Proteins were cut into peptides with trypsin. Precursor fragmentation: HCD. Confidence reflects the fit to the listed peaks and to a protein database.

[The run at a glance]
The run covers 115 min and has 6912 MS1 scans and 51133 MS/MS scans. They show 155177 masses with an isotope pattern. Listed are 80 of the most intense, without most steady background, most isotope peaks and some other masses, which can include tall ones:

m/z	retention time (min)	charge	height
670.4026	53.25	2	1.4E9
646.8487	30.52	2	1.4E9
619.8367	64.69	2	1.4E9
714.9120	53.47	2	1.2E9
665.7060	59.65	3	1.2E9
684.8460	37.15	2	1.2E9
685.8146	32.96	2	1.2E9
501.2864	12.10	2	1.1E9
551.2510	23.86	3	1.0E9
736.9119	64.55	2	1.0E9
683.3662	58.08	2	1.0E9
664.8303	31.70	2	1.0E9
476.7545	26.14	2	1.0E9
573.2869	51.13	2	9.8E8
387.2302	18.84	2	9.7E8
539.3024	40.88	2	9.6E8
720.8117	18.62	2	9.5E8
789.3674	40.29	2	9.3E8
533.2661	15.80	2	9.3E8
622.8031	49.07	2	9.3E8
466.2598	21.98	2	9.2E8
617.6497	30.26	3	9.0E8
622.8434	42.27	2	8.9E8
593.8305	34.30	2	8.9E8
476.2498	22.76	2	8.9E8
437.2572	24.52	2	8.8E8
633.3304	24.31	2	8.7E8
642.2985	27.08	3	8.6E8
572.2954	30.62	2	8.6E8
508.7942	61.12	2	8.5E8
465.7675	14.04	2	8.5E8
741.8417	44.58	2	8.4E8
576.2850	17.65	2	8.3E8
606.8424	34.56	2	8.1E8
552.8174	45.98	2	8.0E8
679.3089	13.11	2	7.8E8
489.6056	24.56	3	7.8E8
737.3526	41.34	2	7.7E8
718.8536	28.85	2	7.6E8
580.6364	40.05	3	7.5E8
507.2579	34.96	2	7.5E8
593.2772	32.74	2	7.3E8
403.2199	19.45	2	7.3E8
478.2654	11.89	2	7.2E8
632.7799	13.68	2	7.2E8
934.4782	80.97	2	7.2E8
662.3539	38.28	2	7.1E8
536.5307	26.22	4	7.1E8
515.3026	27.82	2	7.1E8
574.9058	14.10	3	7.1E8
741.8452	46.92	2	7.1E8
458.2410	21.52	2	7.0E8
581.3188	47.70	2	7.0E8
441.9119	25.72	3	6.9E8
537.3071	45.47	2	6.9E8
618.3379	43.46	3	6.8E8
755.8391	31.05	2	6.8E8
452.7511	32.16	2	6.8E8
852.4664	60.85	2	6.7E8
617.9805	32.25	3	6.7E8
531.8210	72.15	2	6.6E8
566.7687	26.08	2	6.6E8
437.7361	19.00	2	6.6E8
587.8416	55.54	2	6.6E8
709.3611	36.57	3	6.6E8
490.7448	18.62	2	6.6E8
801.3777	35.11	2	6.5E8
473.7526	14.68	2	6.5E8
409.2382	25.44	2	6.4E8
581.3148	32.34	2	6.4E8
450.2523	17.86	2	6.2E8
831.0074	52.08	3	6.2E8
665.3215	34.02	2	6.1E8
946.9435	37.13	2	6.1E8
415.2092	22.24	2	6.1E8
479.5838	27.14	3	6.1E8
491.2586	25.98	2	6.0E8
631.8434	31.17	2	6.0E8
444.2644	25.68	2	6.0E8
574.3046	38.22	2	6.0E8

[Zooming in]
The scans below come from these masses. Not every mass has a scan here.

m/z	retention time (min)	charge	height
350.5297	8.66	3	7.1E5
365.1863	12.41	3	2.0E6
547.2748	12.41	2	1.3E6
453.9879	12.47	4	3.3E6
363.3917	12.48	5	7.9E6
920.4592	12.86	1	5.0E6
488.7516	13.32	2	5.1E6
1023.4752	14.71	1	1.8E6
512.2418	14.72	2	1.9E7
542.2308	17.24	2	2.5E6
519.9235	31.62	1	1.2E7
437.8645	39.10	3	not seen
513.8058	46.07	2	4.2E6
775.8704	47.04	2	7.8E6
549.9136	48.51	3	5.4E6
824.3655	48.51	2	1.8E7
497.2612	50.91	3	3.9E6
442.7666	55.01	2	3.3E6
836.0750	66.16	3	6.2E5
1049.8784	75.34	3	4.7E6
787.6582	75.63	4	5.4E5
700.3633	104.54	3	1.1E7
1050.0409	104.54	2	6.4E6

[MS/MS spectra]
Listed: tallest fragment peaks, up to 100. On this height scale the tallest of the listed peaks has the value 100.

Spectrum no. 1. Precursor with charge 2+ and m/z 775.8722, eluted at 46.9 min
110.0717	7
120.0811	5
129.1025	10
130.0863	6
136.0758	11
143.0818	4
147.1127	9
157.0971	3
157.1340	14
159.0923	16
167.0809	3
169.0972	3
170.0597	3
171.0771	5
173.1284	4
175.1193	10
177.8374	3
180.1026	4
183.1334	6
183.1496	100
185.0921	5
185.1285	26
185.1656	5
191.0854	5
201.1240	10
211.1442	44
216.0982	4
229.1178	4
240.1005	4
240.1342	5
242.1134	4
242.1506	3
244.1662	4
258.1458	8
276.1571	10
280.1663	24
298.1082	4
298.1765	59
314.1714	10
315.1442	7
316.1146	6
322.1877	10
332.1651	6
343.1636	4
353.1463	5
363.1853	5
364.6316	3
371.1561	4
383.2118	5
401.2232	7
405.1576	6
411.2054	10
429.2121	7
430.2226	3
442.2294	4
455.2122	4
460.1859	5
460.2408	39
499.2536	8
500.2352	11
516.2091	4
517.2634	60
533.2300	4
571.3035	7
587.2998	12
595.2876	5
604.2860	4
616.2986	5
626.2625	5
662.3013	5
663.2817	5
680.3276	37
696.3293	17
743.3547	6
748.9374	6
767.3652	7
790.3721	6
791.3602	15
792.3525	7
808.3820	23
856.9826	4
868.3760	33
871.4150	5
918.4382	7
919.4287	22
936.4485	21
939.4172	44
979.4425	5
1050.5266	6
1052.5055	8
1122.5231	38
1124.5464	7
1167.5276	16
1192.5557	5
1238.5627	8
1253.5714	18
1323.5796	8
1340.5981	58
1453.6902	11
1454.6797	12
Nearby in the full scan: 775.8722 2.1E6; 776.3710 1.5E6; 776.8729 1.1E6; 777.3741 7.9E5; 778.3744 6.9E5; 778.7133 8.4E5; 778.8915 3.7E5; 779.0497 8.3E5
Annotated peaks:
- y1-18, 129.10
- y1-17, 130.09
- Imm-Y, 136.08
- y1, 147.11
- int(PS-28), 157.10
- Imm-W, 159.09
- int(PS-18), 167.08
- int(LS-28), 173.13
- a2, 183.15
- int(PS), 185.09
- int(LS), 201.12
- b2, 211.14
- int(GPS), 242.11
- y2-18, 258.15
- y2, 276.16
- b3-18, 280.17
- b3, 298.18
- int(WQ), 315.14
- int(LSM), 332.17
- y3, 363.19
- int(GPSE), 371.16
- a4, 401.22
- int(SMW), 405.16
- b4-18, 411.21
- b4, 429.21
- y4-18, 442.23
- y4, 460.24
- y5-18, 499.25
- y5-17, 500.24
- y5, 517.26
- y6, 680.33
- b6, 743.35
- prec-17^2, 767.37
- y7-18, 790.37
- y7-17, 791.36
- y7, 808.38
- b7, 871.42
- y8-18, 918.44
- y8-17, 919.43
- y8, 936.45
- y9, 1122.52
- y10, 1253.57
- y11-17, 1323.58
- y11, 1340.60
- y12, 1453.69
Best candidate: PLSMWQQYGPSEK
Conf.: 0.99
Alternatives: none

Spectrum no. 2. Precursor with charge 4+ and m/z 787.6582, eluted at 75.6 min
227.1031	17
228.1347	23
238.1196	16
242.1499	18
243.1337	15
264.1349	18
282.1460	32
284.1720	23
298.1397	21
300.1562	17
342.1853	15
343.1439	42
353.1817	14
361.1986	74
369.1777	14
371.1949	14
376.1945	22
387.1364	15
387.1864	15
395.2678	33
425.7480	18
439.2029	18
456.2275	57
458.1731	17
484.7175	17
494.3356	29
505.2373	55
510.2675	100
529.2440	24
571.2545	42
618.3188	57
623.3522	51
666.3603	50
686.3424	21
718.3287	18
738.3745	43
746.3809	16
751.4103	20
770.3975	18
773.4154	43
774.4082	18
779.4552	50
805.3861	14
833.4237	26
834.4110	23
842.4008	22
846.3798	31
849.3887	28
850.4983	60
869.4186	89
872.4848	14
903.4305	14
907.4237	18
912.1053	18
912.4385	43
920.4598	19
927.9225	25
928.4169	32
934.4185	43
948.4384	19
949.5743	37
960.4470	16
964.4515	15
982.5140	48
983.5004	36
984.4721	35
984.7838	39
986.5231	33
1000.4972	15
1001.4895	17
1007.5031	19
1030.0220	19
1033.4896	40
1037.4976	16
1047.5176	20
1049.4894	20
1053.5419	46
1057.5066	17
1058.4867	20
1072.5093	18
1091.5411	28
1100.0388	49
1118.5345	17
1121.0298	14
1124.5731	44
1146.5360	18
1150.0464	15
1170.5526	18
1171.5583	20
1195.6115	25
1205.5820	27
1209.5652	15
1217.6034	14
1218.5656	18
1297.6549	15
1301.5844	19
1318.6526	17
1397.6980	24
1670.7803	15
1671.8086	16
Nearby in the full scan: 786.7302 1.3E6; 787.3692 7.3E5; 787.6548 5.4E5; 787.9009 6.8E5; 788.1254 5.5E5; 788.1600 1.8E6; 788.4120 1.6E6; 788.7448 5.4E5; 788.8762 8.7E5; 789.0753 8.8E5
Annotated peaks:
- int(PTT-18), 282.15
- y2, 284.17
- int(PTT), 300.16
- int(PML), 342.19
- b3, 343.14
- int(PTTA), 371.19
- int(PLIA), 395.27
- b4-17, 439.20
- b4, 456.23
- int(PLIAV), 494.34
- y4, 510.27
- y5, 623.35
- b6, 666.36
- y6, 738.37
- b7, 779.46
- b8, 850.50
- y7, 869.42
- y8, 982.51
- y9, 1053.54
- y22-17^2, 1091.54
- y22^2, 1100.04
- y10, 1124.57
- y11, 1195.61
- y13, 1397.70
- y16, 1670.78
Best candidate: NPMLPLIAVPTTAGTGSETTAAAIMDLPEHK
Conf.: 0.99
Alternatives: none

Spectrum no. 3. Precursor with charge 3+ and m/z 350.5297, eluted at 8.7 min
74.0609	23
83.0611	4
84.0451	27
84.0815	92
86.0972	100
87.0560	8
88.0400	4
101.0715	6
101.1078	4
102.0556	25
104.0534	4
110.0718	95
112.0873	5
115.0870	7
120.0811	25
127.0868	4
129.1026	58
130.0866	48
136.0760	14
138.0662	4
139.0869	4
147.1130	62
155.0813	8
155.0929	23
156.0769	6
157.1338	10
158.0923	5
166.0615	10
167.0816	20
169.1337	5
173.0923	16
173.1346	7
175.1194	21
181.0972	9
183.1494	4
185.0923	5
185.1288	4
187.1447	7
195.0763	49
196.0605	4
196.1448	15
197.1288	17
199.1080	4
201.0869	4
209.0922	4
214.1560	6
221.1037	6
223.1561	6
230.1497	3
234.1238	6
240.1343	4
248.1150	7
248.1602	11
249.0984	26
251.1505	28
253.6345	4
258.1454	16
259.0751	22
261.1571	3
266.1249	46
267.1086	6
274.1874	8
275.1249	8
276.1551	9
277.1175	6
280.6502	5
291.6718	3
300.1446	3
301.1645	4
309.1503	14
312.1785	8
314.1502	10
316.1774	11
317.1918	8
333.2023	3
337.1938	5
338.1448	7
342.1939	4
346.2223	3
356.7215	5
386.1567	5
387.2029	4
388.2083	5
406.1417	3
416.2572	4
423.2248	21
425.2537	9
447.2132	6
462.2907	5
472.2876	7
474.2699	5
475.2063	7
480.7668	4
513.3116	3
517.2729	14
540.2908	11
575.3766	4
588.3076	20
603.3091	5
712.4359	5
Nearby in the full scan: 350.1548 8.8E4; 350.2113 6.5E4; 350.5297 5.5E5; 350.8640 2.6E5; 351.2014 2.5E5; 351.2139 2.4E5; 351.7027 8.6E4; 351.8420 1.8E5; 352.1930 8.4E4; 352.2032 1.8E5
Annotated peaks:
- y1^2, 74.06
- Imm-E-18, 84.05
- Imm-K-17, 84.08
- Imm-L/I, 86.10
- Imm-K, 101.11
- Imm-E, 102.06
- Imm-H, 110.07
- y1-18, 129.10
- y1-17, 130.09
- y1, 147.11
- a2, 173.09
- b2, 201.09
- y2-18, 230.15
- y2, 248.16
- b3, 338.14
- y6^2, 356.72
- int(HHL), 388.21
- y7^2, 425.25
- a4, 447.21
- y4, 462.29
- b4, 475.21
- y8-18^2, 480.77
- y5, 575.38
- y6, 712.44
Best candidate: AEHHLLTTK
Conf.: 0.99
Alternatives: none

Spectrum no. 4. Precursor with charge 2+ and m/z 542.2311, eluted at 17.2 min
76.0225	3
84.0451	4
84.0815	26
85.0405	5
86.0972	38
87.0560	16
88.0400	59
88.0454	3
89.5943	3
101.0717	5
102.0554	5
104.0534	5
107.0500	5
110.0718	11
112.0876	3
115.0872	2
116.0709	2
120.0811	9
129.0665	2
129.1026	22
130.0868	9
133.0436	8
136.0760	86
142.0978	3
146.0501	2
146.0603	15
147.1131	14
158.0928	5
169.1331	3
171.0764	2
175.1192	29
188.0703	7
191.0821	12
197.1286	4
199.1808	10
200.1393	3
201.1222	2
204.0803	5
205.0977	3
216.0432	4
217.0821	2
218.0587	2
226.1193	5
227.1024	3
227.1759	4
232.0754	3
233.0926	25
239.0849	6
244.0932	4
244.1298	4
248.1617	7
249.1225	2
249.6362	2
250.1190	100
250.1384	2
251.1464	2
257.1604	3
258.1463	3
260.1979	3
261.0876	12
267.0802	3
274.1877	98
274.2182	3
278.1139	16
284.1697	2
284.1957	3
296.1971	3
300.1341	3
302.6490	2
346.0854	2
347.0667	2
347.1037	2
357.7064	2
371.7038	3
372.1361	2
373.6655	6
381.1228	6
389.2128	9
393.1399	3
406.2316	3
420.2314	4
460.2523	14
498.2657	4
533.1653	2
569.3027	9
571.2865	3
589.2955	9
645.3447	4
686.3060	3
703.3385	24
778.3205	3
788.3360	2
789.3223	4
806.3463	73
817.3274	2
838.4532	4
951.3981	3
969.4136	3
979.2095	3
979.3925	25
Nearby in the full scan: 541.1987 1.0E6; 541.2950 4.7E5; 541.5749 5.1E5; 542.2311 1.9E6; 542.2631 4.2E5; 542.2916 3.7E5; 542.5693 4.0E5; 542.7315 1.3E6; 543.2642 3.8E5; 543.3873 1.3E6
Annotated peaks:
- Imm-E-18, 84.05
- a1, 87.06
- Imm-D, 88.04
- Imm-E, 102.06
- Imm-R-17, 112.09
- Imm-Y, 136.08
- y1-17, 158.09
- y1, 175.12
- int(CN), 218.06
- int(YC-28), 239.08
- int(NE), 244.09
- a2, 250.12
- y2-17, 257.16
- b2-17, 261.09
- int(YC), 267.08
- y2, 274.19
- b2, 278.11
- int(CNE), 347.10
- b3, 381.12
- y3, 389.21
- y4, 460.25
- y5-18, 571.29
- y5, 589.30
- y6-17, 686.31
- y6, 703.34
- y7-18, 788.34
- y7-17, 789.32
- y7, 806.35
- y8-18, 951.40
- y8, 969.41
Best candidate: NYCNEADVR
Conf.: 0.99
Alternatives: none

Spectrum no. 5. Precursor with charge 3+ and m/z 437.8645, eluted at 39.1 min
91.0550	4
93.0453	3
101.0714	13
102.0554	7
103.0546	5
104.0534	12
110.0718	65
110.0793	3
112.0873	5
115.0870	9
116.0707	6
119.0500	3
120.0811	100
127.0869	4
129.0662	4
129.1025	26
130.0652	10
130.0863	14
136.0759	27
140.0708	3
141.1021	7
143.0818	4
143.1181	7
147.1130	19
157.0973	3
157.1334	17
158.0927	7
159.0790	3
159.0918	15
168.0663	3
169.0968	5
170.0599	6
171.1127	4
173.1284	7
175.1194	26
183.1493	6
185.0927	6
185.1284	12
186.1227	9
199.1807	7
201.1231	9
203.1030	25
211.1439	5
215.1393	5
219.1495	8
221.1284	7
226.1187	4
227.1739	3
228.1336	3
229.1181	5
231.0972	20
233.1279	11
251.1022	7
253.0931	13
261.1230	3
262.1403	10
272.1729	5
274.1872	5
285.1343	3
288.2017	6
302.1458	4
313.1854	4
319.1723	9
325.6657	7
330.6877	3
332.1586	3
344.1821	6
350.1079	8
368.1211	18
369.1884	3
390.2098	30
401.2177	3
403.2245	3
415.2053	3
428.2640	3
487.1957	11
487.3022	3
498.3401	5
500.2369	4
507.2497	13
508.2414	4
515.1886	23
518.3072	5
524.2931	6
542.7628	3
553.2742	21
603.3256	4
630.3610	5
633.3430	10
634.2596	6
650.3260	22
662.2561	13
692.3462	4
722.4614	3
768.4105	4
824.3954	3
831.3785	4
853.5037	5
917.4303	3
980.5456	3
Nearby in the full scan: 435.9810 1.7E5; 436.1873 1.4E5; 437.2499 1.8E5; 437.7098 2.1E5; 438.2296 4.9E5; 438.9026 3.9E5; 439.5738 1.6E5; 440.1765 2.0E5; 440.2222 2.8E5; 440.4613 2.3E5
Annotated peaks:
- Imm-H, 110.07
- Imm-R-17, 112.09
- Imm-F, 120.08
- Imm-Y, 136.08
- y1-17, 158.09
- y1, 175.12
- int(PY-28), 233.13
- b2, 253.09
- int(PY), 261.12
- y3-17, 302.15
- y3, 319.17
- y6^2, 325.67
- int(PYA), 332.16
- b3-18, 350.11
- b3, 368.12
- y4, 390.21
- a4, 487.20
- b4, 515.19
- y5, 553.27
- a5, 634.26
- y6, 650.33
- b5, 662.26
Best candidate: HDDFFPYASGR
Conf.: 0.99
Alternatives: none

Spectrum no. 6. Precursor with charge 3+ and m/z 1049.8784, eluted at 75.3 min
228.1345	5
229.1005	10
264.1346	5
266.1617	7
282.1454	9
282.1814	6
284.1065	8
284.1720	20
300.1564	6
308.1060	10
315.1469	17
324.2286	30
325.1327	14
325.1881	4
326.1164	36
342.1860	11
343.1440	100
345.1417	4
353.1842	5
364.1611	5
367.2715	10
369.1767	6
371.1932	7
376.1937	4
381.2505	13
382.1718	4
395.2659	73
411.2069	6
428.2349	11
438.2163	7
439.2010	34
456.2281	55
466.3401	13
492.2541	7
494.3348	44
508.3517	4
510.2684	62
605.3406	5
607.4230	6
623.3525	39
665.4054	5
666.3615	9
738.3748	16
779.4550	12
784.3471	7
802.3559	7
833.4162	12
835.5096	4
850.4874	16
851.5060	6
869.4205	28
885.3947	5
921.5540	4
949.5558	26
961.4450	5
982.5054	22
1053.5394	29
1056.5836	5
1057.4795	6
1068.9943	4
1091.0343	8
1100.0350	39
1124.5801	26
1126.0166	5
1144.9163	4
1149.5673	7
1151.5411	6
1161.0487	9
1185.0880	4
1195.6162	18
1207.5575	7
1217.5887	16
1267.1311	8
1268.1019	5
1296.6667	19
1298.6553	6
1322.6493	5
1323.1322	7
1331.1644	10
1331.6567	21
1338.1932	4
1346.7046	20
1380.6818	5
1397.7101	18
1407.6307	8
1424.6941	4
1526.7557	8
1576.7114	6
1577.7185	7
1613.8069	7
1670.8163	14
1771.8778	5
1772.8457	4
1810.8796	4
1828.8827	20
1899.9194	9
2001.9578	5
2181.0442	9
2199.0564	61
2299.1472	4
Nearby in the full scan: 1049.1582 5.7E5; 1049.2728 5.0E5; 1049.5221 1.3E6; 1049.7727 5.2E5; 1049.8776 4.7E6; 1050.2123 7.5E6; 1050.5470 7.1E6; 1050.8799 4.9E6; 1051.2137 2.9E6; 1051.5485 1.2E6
The same neutral mass as scan 2, in a different charge state and at about the same time. Recurring here: scan 2's y7, y8, y9, y10, y11, y13, y16 and y22^2.
Annotated peaks:
- int(PM), 229.10
- y2-18, 266.16
- int(PTT-18), 282.15
- y2, 284.17
- int(PTT), 300.16
- a3, 315.15
- int(LPL), 324.23
- b3-18, 325.13
- b3-17, 326.12
- int(PML), 342.19
- b3, 343.14
- int(PEH), 364.16
- int(PTTA), 371.19
- int(IAVP), 381.25
- int(PLIA), 395.27
- a4, 428.23
- b4-18, 438.22
- b4-17, 439.20
- b4, 456.23
- y4-18, 492.25
- int(PLIAV), 494.33
- y4, 510.27
- y5-18, 605.34
- y5, 623.35
- int(PMLPLI), 665.41
- b6, 666.36
- y6, 738.37
- b7, 779.46
- b8, 850.49
- y7, 869.42
- b9, 949.56
- y8, 982.51
- y9, 1053.54
- y22-18^2, 1091.03
- y22^2, 1100.04
- y10, 1124.58
- y23^2, 1149.57
- y24^2, 1185.09
- y11, 1195.62
- y12, 1296.67
- y27-17^2, 1338.19
- y27^2, 1346.70
- y13-17, 1380.68
- y13, 1397.71
- y14, 1526.76
- y16, 1670.82
- y18-18, 1810.88
- y18, 1828.88
- y19, 1899.92
- y22-18, 2181.04
- y22, 2199.06
Best candidate: NPMLPLIAVPTTAGTGSETTAAAIMDLPEHK
Conf.: 0.99
Alternatives: none

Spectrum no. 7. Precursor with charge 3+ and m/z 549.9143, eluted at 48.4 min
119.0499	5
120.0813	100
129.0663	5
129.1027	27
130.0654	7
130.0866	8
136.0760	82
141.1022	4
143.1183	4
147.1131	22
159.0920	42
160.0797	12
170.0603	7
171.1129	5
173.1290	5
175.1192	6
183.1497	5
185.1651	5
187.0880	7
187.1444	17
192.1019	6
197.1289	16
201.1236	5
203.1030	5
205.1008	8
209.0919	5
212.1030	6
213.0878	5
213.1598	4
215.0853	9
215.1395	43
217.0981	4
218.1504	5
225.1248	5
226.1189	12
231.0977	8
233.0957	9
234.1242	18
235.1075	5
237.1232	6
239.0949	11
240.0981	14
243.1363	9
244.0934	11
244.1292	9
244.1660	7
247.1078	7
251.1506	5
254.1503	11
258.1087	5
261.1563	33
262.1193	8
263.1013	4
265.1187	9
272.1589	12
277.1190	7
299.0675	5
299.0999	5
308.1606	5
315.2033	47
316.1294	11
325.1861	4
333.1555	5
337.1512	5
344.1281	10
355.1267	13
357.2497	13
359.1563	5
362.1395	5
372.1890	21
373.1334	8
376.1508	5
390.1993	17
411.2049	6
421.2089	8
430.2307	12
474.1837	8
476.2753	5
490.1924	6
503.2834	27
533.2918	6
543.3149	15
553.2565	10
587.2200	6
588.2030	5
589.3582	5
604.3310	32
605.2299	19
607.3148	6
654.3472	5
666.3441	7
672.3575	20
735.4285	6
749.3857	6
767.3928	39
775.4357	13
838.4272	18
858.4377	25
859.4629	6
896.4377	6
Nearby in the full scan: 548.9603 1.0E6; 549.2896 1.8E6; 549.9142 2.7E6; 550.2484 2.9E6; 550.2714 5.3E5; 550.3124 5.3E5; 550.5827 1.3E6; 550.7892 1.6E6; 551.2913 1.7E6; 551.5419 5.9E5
Annotated peaks:
- Imm-F, 120.08
- y1-18, 129.10
- y1-17, 130.09
- Imm-Y, 136.08
- y1, 147.11
- y3-17^2, 187.09
- int(TL-28), 187.14
- int(TL-18), 197.13
- int(TE-28), 203.10
- a2, 205.10
- int(TE-18), 213.09
- b2-18, 215.09
- int(TL), 215.14
- int(LE-18), 225.12
- int(TE), 231.10
- b2, 233.10
- int(DF-28), 235.11
- int(YT-28), 237.12
- int(EQ-18), 240.10
- int(LE), 243.14
- int(QD), 244.09
- y2-17, 244.13
- int(YT-18), 247.11
- int(EQ), 258.11
- y2, 261.16
- int(DF), 263.10
- int(YT), 265.12
- int(FE), 277.12
- b3-18, 344.13
- int(EQD-18), 355.13
- int(TEQ), 359.16
- b3, 362.14
- y3-18, 372.19
- int(EQD), 373.13
- y3, 390.20
- int(TEQD), 474.18
- b4, 490.19
- y4, 503.28
- b5-18, 587.22
- b5-17, 588.20
- y5, 604.33
- b5, 605.23
- y6-18, 749.39
- y6, 767.39
- y7, 896.44
Best candidate: MTEQDFEYTLENK
Conf.: 0.99
Alternatives: none

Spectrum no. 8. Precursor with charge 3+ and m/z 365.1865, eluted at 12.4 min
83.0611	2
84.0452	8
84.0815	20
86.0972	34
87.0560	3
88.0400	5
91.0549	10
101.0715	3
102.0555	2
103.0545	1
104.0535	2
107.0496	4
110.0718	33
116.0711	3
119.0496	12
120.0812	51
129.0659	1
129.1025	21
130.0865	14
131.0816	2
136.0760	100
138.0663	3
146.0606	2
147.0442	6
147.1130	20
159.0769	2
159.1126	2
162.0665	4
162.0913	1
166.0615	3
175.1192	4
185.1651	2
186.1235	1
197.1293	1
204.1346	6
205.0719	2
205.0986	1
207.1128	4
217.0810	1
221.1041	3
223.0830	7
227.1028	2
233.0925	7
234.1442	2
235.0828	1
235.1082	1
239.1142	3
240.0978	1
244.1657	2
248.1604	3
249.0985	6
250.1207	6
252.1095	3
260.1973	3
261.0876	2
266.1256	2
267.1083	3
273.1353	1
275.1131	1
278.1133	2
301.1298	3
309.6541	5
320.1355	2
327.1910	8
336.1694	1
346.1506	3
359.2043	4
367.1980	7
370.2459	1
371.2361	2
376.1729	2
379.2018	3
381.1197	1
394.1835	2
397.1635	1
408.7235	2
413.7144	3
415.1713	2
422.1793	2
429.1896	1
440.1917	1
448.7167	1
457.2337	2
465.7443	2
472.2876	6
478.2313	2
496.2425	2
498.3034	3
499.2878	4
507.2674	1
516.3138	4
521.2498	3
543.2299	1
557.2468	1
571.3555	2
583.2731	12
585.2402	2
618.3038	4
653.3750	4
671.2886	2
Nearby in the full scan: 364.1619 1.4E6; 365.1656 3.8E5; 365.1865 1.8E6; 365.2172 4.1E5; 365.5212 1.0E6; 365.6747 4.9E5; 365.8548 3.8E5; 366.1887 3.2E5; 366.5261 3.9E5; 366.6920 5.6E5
Annotated peaks:
- Imm-Q-17, 84.05
- Imm-K-17, 84.08
- Imm-L/I, 86.10
- Imm-N, 87.06
- Imm-Q, 101.07
- Imm-H, 110.07
- y1-18, 129.10
- y1-17, 130.09
- Imm-Y, 136.08
- y1, 147.11
- a2, 250.12
- y2, 260.20
- b2-17, 261.09
- int(HQ), 266.13
- int(YH-28), 273.14
- b2, 278.11
- int(YH), 301.13
- y5^2, 327.19
- y3-18, 370.25
- int(HQQ), 394.18
- y6^2, 408.72
- int(NYH), 415.17
- int(YHQ), 429.19
- y7-17^2, 457.23
- y7^2, 465.74
- y4-18, 498.30
- y4-17, 499.29
- int(HQQI), 507.27
- y4, 516.31
- int(NYHQ), 543.23
- int(YHQQ), 557.25
- y5, 653.38
Best candidate: YNYHQQIK
Conf.: 0.99
Alternatives: none

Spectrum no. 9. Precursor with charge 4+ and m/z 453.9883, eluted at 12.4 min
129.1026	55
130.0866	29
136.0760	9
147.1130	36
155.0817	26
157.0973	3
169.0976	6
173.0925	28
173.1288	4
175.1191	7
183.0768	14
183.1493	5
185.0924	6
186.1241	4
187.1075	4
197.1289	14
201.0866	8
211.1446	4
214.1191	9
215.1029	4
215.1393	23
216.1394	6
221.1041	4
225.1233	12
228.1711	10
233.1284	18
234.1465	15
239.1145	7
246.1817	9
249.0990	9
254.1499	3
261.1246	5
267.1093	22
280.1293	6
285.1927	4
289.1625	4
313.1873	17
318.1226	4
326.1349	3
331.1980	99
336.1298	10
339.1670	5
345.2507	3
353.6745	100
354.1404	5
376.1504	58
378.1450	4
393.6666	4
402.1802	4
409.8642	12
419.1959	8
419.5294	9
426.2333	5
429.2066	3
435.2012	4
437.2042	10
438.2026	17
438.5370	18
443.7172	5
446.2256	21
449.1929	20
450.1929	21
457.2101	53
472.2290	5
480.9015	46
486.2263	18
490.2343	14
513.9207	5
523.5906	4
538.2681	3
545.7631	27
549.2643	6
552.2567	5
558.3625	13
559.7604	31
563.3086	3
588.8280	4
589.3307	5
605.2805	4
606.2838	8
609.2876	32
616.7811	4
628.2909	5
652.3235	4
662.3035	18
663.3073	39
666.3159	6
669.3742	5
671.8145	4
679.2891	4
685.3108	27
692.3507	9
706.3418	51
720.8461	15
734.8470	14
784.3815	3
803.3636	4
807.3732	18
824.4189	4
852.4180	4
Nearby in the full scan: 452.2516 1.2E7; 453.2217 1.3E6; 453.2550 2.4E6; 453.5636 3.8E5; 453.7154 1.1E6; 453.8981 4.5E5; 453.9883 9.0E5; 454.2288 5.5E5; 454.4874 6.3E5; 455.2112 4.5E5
Annotated peaks:
- y1-18, 129.10
- y1-17, 130.09
- y1, 147.11
- y3^2, 173.13
- int(GGV), 214.12
- y2-18, 228.17
- a2, 239.11
- y2, 246.18
- b2-18, 249.10
- b2, 267.11
- int(GGVV), 313.19
- y3, 345.25
- b3-18, 378.15
- b6-17^2, 393.67
- b6^2, 402.18
- b10^3, 419.20
- b10^3+i, 419.53
- b11^3, 438.20
- b11^3+i, 438.54
- b12^3, 457.21
- b8^2, 486.23
- b13^3, 490.23
- y6, 558.36
- b9^2, 559.76
- b10^2, 628.29
- b12^2, 685.31
- b13^2, 734.85
- b14^2, 784.38
- b6, 803.36
Best candidate: HEENHRPAFHGGVVVK
Conf.: 0.99
Alternatives: none

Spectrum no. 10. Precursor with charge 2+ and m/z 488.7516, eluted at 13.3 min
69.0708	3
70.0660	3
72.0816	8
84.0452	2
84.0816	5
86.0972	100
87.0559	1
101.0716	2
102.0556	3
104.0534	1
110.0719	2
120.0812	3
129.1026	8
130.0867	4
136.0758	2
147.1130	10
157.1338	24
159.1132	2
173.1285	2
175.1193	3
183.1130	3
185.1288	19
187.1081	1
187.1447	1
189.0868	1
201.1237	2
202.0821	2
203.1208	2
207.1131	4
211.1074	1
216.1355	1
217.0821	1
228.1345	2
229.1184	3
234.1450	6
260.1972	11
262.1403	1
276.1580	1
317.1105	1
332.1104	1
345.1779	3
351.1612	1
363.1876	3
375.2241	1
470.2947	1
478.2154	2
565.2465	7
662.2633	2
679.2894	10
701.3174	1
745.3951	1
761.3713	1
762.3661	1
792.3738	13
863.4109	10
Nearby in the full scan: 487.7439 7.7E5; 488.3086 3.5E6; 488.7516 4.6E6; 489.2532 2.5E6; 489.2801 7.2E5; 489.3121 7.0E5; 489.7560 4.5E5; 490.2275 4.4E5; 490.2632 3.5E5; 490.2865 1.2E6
Annotated peaks:
- Imm-E-18, 84.05
- Imm-K-17, 84.08
- Imm-L/I, 86.10
- Imm-N, 87.06
- Imm-E, 102.06
- y1-18, 129.10
- y1-17, 130.09
- y1, 147.11
- a2, 157.13
- b2, 185.13
- int(ES-28), 189.09
- int(NS), 202.08
- y2-18, 216.14
- int(ES), 217.08
- int(LN), 228.13
- y2, 234.15
- int(NSD), 317.11
- int(SDE), 332.11
- y3-18, 345.18
- y3, 363.19
- y4, 478.22
- y5, 565.25
- y6-17, 662.26
- y6, 679.29
- y7, 792.37
- y8, 863.41
Best candidate: IALNSDESK
Conf.: 0.99
Alternatives: none

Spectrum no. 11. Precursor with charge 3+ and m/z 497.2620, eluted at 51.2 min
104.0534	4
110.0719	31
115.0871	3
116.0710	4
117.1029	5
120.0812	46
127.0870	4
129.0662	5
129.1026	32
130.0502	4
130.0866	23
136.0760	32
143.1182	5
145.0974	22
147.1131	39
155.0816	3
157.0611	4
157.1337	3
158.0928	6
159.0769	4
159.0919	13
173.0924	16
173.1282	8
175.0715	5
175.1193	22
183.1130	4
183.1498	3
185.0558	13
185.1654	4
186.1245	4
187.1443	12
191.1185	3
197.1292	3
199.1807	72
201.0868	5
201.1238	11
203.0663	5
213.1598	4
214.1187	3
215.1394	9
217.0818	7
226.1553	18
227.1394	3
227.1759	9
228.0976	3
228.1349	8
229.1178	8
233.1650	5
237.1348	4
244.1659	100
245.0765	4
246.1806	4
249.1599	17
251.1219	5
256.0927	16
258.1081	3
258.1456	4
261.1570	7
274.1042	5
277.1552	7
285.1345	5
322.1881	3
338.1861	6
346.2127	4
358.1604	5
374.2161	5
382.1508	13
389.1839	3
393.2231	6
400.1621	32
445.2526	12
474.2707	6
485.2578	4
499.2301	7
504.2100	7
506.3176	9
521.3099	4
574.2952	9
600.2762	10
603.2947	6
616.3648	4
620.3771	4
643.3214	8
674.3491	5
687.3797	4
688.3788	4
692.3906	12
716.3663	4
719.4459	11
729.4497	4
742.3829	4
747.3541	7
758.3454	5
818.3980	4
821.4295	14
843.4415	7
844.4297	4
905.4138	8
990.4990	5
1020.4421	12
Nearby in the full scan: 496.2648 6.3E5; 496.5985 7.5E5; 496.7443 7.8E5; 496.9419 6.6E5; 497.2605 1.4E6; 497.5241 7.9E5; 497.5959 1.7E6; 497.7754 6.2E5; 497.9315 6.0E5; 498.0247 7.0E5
Annotated peaks:
- Imm-H, 110.07
- Imm-F, 120.08
- y1-18, 129.10
- y1-17, 130.09
- y1, 147.11
- a2, 199.18
- y2-18, 226.16
- y2-17, 227.14
- b2, 227.18
- y2, 244.17
- int(DSA-18), 256.09
- int(DSA), 274.10
- int(HFD), 400.16
- int(VHFD), 499.23
- y5, 643.32
- y6, 742.38
- y7, 843.44
- y8, 990.50
Best candidate: LIDSAFTVHFDPK
Conf.: 0.99
Alternatives: none
Probably co-isolated: IDEITVELEAAQR, 3+, precursor 496.26. Ions: y1 175.12, b2 229.12, b3 358.16, y3 374.22, y4 445.25, y5 574.30, y6 687.38

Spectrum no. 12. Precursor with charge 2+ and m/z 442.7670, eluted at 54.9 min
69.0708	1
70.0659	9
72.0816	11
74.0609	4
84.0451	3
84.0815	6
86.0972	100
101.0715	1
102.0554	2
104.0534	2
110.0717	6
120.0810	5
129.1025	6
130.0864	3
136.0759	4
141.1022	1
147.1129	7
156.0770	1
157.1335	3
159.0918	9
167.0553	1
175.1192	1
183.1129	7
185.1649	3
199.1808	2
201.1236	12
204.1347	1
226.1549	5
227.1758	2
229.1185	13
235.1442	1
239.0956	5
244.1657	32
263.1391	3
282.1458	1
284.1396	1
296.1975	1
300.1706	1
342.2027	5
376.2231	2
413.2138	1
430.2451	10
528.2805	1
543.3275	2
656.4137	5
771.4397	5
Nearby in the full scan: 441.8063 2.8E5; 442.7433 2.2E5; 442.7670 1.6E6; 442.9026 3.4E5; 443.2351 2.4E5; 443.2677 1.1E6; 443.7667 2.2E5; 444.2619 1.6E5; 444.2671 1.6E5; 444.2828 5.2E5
Annotated peaks:
- Imm-P, 70.07
- Imm-K-17, 84.08
- Imm-L/I, 86.10
- y1-18, 129.10
- y1-17, 130.09
- y1, 147.11
- Imm-W, 159.09
- int(LI-28), 199.18
- a2, 201.12
- y2-18, 226.15
- int(LI), 227.18
- b2, 229.12
- y2, 244.17
- int(WP), 284.14
- int(IW), 300.17
- b3, 342.20
- y3, 430.25
- int(DLIW), 528.28
- y4, 543.33
- y5, 656.41
- y6, 771.44
Best candidate: LDLIWPK
Conf.: 0.99
Alternatives: none

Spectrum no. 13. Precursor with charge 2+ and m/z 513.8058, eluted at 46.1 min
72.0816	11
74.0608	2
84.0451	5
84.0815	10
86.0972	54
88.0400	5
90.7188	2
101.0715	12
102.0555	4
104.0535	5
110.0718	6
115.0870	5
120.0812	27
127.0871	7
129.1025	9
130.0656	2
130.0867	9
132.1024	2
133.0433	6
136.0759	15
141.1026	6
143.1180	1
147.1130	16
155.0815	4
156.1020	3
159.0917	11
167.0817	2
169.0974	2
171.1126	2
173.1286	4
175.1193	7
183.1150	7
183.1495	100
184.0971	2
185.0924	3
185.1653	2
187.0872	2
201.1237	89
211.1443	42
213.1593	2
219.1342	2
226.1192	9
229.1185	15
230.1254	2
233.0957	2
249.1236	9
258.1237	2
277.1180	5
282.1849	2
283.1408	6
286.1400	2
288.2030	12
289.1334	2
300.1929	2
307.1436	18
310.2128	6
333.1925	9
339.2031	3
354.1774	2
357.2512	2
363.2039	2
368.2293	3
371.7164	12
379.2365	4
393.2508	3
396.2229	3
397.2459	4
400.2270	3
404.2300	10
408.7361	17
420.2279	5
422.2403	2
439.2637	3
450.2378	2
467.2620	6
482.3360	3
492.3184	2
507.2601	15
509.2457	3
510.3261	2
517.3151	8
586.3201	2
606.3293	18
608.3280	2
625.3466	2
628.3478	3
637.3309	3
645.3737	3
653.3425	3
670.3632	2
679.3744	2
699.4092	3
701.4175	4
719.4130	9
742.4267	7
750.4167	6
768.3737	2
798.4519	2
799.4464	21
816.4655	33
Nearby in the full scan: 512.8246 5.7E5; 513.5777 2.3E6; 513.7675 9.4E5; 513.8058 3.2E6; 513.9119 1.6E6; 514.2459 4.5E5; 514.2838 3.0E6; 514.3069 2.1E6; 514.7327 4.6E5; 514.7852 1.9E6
Annotated peaks:
- Imm-V, 72.08
- Imm-K-17, 84.08
- Imm-L/I, 86.10
- y1-18, 129.10
- y1-17, 130.09
- Imm-C(cam), 133.04
- y1, 147.11
- int(SL-28), 173.13
- int(SL-18), 183.12
- a2, 183.15
- int(LV-28), 185.17
- int(SL), 201.12
- b2, 211.14
- int(LV), 213.16
- y2-18, 289.13
- int(LVS), 300.19
- y2, 307.14
- int(PLV), 310.21
- int(PLVS), 397.25
- y7-17^2, 400.23
- y7^2, 408.74
- y3, 420.23
- y4, 507.26
- int(PLVSL), 510.33
- y5, 606.33
- int(PLVSLC(cam)), 670.36
- y6, 719.41
- y7-18, 798.45
- y7-17, 799.45
- y7, 816.47
Best candidate: PLPLVSLC(cam)K
Conf.: 0.99
Alternatives: none

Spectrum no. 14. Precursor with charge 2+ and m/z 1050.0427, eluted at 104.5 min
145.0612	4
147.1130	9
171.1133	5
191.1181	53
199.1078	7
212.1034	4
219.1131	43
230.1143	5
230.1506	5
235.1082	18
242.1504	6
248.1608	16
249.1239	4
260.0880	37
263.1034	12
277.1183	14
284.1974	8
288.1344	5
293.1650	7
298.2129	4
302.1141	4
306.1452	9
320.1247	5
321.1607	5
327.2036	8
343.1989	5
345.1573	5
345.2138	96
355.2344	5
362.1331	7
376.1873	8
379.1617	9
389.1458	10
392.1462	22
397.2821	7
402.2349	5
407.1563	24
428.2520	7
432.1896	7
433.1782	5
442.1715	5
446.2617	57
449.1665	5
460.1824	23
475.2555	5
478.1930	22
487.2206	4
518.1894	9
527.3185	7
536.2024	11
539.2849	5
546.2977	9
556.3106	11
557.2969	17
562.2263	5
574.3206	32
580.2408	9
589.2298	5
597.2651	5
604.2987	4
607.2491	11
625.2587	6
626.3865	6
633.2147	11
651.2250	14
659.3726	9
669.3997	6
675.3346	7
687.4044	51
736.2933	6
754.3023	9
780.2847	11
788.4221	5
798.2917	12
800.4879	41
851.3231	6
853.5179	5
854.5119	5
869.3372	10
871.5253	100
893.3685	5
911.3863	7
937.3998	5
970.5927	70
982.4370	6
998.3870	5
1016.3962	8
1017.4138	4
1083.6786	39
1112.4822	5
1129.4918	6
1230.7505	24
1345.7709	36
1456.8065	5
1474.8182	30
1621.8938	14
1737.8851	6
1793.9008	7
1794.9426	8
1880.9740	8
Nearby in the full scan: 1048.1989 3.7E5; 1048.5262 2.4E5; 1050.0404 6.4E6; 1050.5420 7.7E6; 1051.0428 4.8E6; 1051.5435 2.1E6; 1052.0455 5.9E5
Annotated peaks:
- int(SG), 145.06
- y1, 147.11
- int(VA), 171.11
- a2, 191.12
- int(TP), 199.11
- int(QT-18), 212.10
- b2, 219.11
- int(QT), 230.11
- y2-18, 230.15
- int(FS), 235.11
- int(LQ), 242.15
- y2, 248.16
- int(FE-28), 249.12
- int(SGD), 260.09
- int(DF), 263.10
- int(FE), 277.12
- int(LVA), 284.20
- b3-18, 288.13
- int(ALL), 298.21
- b3, 306.15
- int(GDF), 320.12
- y3-18, 327.20
- int(LQT), 343.20
- b4-18, 345.16
- y3, 345.21
- int(LLQ), 355.23
- int(DFL), 376.19
- int(DFE), 392.15
- int(LVAL), 397.28
- int(FSGD), 407.16
- y4-18, 428.25
- y4, 446.26
- int(GDFE), 449.17
- b5-18, 460.18
- int(DFLV), 475.26
- b5, 478.19
- y5-18, 556.31
- y5-17, 557.30
- y5, 574.32
- a6, 597.27
- b6-18, 607.25
- b6, 625.26
- y6-18, 669.40
- y6, 687.40
- b7-18, 736.29
- b7, 754.30
- y7, 800.49
- b8-18, 851.32
- y8-18, 853.52
- b8, 869.34
- y8, 871.53
- y9, 970.59
- b9-18, 998.39
- b9, 1016.40
- y10, 1083.68
- b10, 1129.49
- y11, 1230.75
- y12, 1345.77
- y13-18, 1456.81
- y13, 1474.82
- y14, 1621.89
- y17, 1880.97
Best candidate: AFSGDFEDFLVALLQTPTK
Conf.: 0.99
Alternatives: none

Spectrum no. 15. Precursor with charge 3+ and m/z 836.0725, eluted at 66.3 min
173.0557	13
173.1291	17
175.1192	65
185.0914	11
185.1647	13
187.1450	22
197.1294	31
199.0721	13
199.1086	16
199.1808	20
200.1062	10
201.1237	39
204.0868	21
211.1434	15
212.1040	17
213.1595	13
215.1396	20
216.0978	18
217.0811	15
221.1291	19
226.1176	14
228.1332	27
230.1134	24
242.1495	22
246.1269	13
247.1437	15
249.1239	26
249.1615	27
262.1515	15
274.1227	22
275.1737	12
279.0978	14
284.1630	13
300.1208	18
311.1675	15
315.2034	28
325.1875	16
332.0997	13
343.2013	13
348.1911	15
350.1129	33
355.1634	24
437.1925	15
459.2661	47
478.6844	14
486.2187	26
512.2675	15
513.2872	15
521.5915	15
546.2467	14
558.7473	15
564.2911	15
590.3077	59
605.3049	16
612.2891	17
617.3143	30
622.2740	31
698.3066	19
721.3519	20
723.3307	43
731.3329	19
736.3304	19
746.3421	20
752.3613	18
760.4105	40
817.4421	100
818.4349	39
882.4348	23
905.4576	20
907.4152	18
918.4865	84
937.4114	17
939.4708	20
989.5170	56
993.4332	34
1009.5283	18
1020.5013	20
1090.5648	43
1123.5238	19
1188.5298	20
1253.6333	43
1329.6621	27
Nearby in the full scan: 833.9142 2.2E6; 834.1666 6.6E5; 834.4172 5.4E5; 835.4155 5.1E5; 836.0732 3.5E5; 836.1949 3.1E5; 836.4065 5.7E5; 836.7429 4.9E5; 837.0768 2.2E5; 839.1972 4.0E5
Annotated peaks:
- a2, 173.13
- y1, 175.12
- b2, 201.12
- int(ATG-18), 212.10
- int(TGG), 216.10
- int(GGI), 228.13
- int(ATG), 230.11
- b3-18, 284.16
- int(TVF), 348.19
- y4, 459.27
- y5, 590.31
- b6, 617.31
- y7, 760.41
- y8, 817.44
- y9, 918.49
- y10, 989.52
- y11, 1090.56
- y22-17^2, 1188.53
- y12, 1253.63
Best candidate: ISTDTVFVTC(cam)EYTATGGIMGINR
Conf.: 0.99
Alternatives: none

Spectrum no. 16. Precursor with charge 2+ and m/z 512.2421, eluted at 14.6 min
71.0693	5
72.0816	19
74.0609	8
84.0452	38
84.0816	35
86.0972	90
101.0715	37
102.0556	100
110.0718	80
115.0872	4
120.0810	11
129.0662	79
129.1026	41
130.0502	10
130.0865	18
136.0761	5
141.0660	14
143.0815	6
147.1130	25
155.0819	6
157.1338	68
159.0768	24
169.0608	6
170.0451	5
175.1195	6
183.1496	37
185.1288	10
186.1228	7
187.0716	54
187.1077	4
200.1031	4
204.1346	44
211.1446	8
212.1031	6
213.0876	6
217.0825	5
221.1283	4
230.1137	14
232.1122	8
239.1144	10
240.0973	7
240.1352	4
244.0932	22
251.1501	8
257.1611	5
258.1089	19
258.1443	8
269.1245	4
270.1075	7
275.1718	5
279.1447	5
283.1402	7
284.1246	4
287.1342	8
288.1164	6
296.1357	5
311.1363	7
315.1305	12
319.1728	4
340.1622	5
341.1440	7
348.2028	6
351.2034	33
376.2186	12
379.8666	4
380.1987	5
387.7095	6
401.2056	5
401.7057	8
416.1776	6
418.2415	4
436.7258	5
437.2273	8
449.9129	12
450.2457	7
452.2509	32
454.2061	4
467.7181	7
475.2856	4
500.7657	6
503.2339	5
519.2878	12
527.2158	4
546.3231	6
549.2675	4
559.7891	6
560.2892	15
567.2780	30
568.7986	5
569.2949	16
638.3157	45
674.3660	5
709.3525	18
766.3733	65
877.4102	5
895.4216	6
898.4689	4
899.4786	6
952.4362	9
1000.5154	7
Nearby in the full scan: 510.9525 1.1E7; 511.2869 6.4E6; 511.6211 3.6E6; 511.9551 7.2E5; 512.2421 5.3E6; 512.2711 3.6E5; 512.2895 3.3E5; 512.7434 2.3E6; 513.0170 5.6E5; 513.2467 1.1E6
Annotated peaks:
- Imm-T, 74.06
- Imm-E-18, 84.05
- Imm-K-17, 84.08
- a2, 101.07
- Imm-E, 102.06
- Imm-F, 120.08
- b2, 129.07
- y1-18, 129.10
- y1-17, 130.09
- y1, 147.11
- y2-18, 186.12
- y2-17, 187.11
- int(GAA), 200.10
- y2, 204.13
- a3, 230.11
- b3-18, 240.10
- int(GEG), 244.09
- b3, 258.11
- a4, 287.13
- b4, 315.13
- y3, 351.20
- y4, 452.25
- y10-18^2, 467.72
- prec-18^2, 503.23
- y5-18, 549.27
- y5, 567.28
- y6, 638.32
- y7, 709.35
- y8, 766.37
- y9-18, 877.41
- y9, 895.42
- y10, 952.44
Best candidate: AGEGAADTFGK
Conf.: 0.99
Alternatives: none

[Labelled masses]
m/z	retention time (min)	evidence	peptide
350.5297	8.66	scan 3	AEHHLLTTK
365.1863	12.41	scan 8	YNYHQQIK
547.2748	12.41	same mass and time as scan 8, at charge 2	YNYHQQIK
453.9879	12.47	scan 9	HEENHRPAFHGGVVVK
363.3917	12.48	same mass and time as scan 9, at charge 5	HEENHRPAFHGGVVVK
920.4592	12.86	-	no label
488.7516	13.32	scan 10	IALNSDESK
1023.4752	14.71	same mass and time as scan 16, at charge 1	AGEGAADTFGK
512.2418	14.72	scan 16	AGEGAADTFGK
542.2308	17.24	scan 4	NYCNEADVR
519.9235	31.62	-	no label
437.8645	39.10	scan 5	HDDFFPYASGR
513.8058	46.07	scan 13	PLPLVSLC(cam)K
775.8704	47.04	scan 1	PLSMWQQYGPSEK
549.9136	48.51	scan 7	MTEQDFEYTLENK
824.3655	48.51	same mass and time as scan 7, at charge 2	MTEQDFEYTLENK
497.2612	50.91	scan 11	LIDSAFTVHFDPK
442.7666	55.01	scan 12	LDLIWPK
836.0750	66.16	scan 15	ISTDTVFVTC(cam)EYTATGGIMGINR
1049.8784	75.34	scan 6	NPMLPLIAVPTTAGTGSETTAAAIMDLPEHK
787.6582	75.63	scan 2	NPMLPLIAVPTTAGTGSETTAAAIMDLPEHK
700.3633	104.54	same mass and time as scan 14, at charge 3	AFSGDFEDFLVALLQTPTK
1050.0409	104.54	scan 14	AFSGDFEDFLVALLQTPTK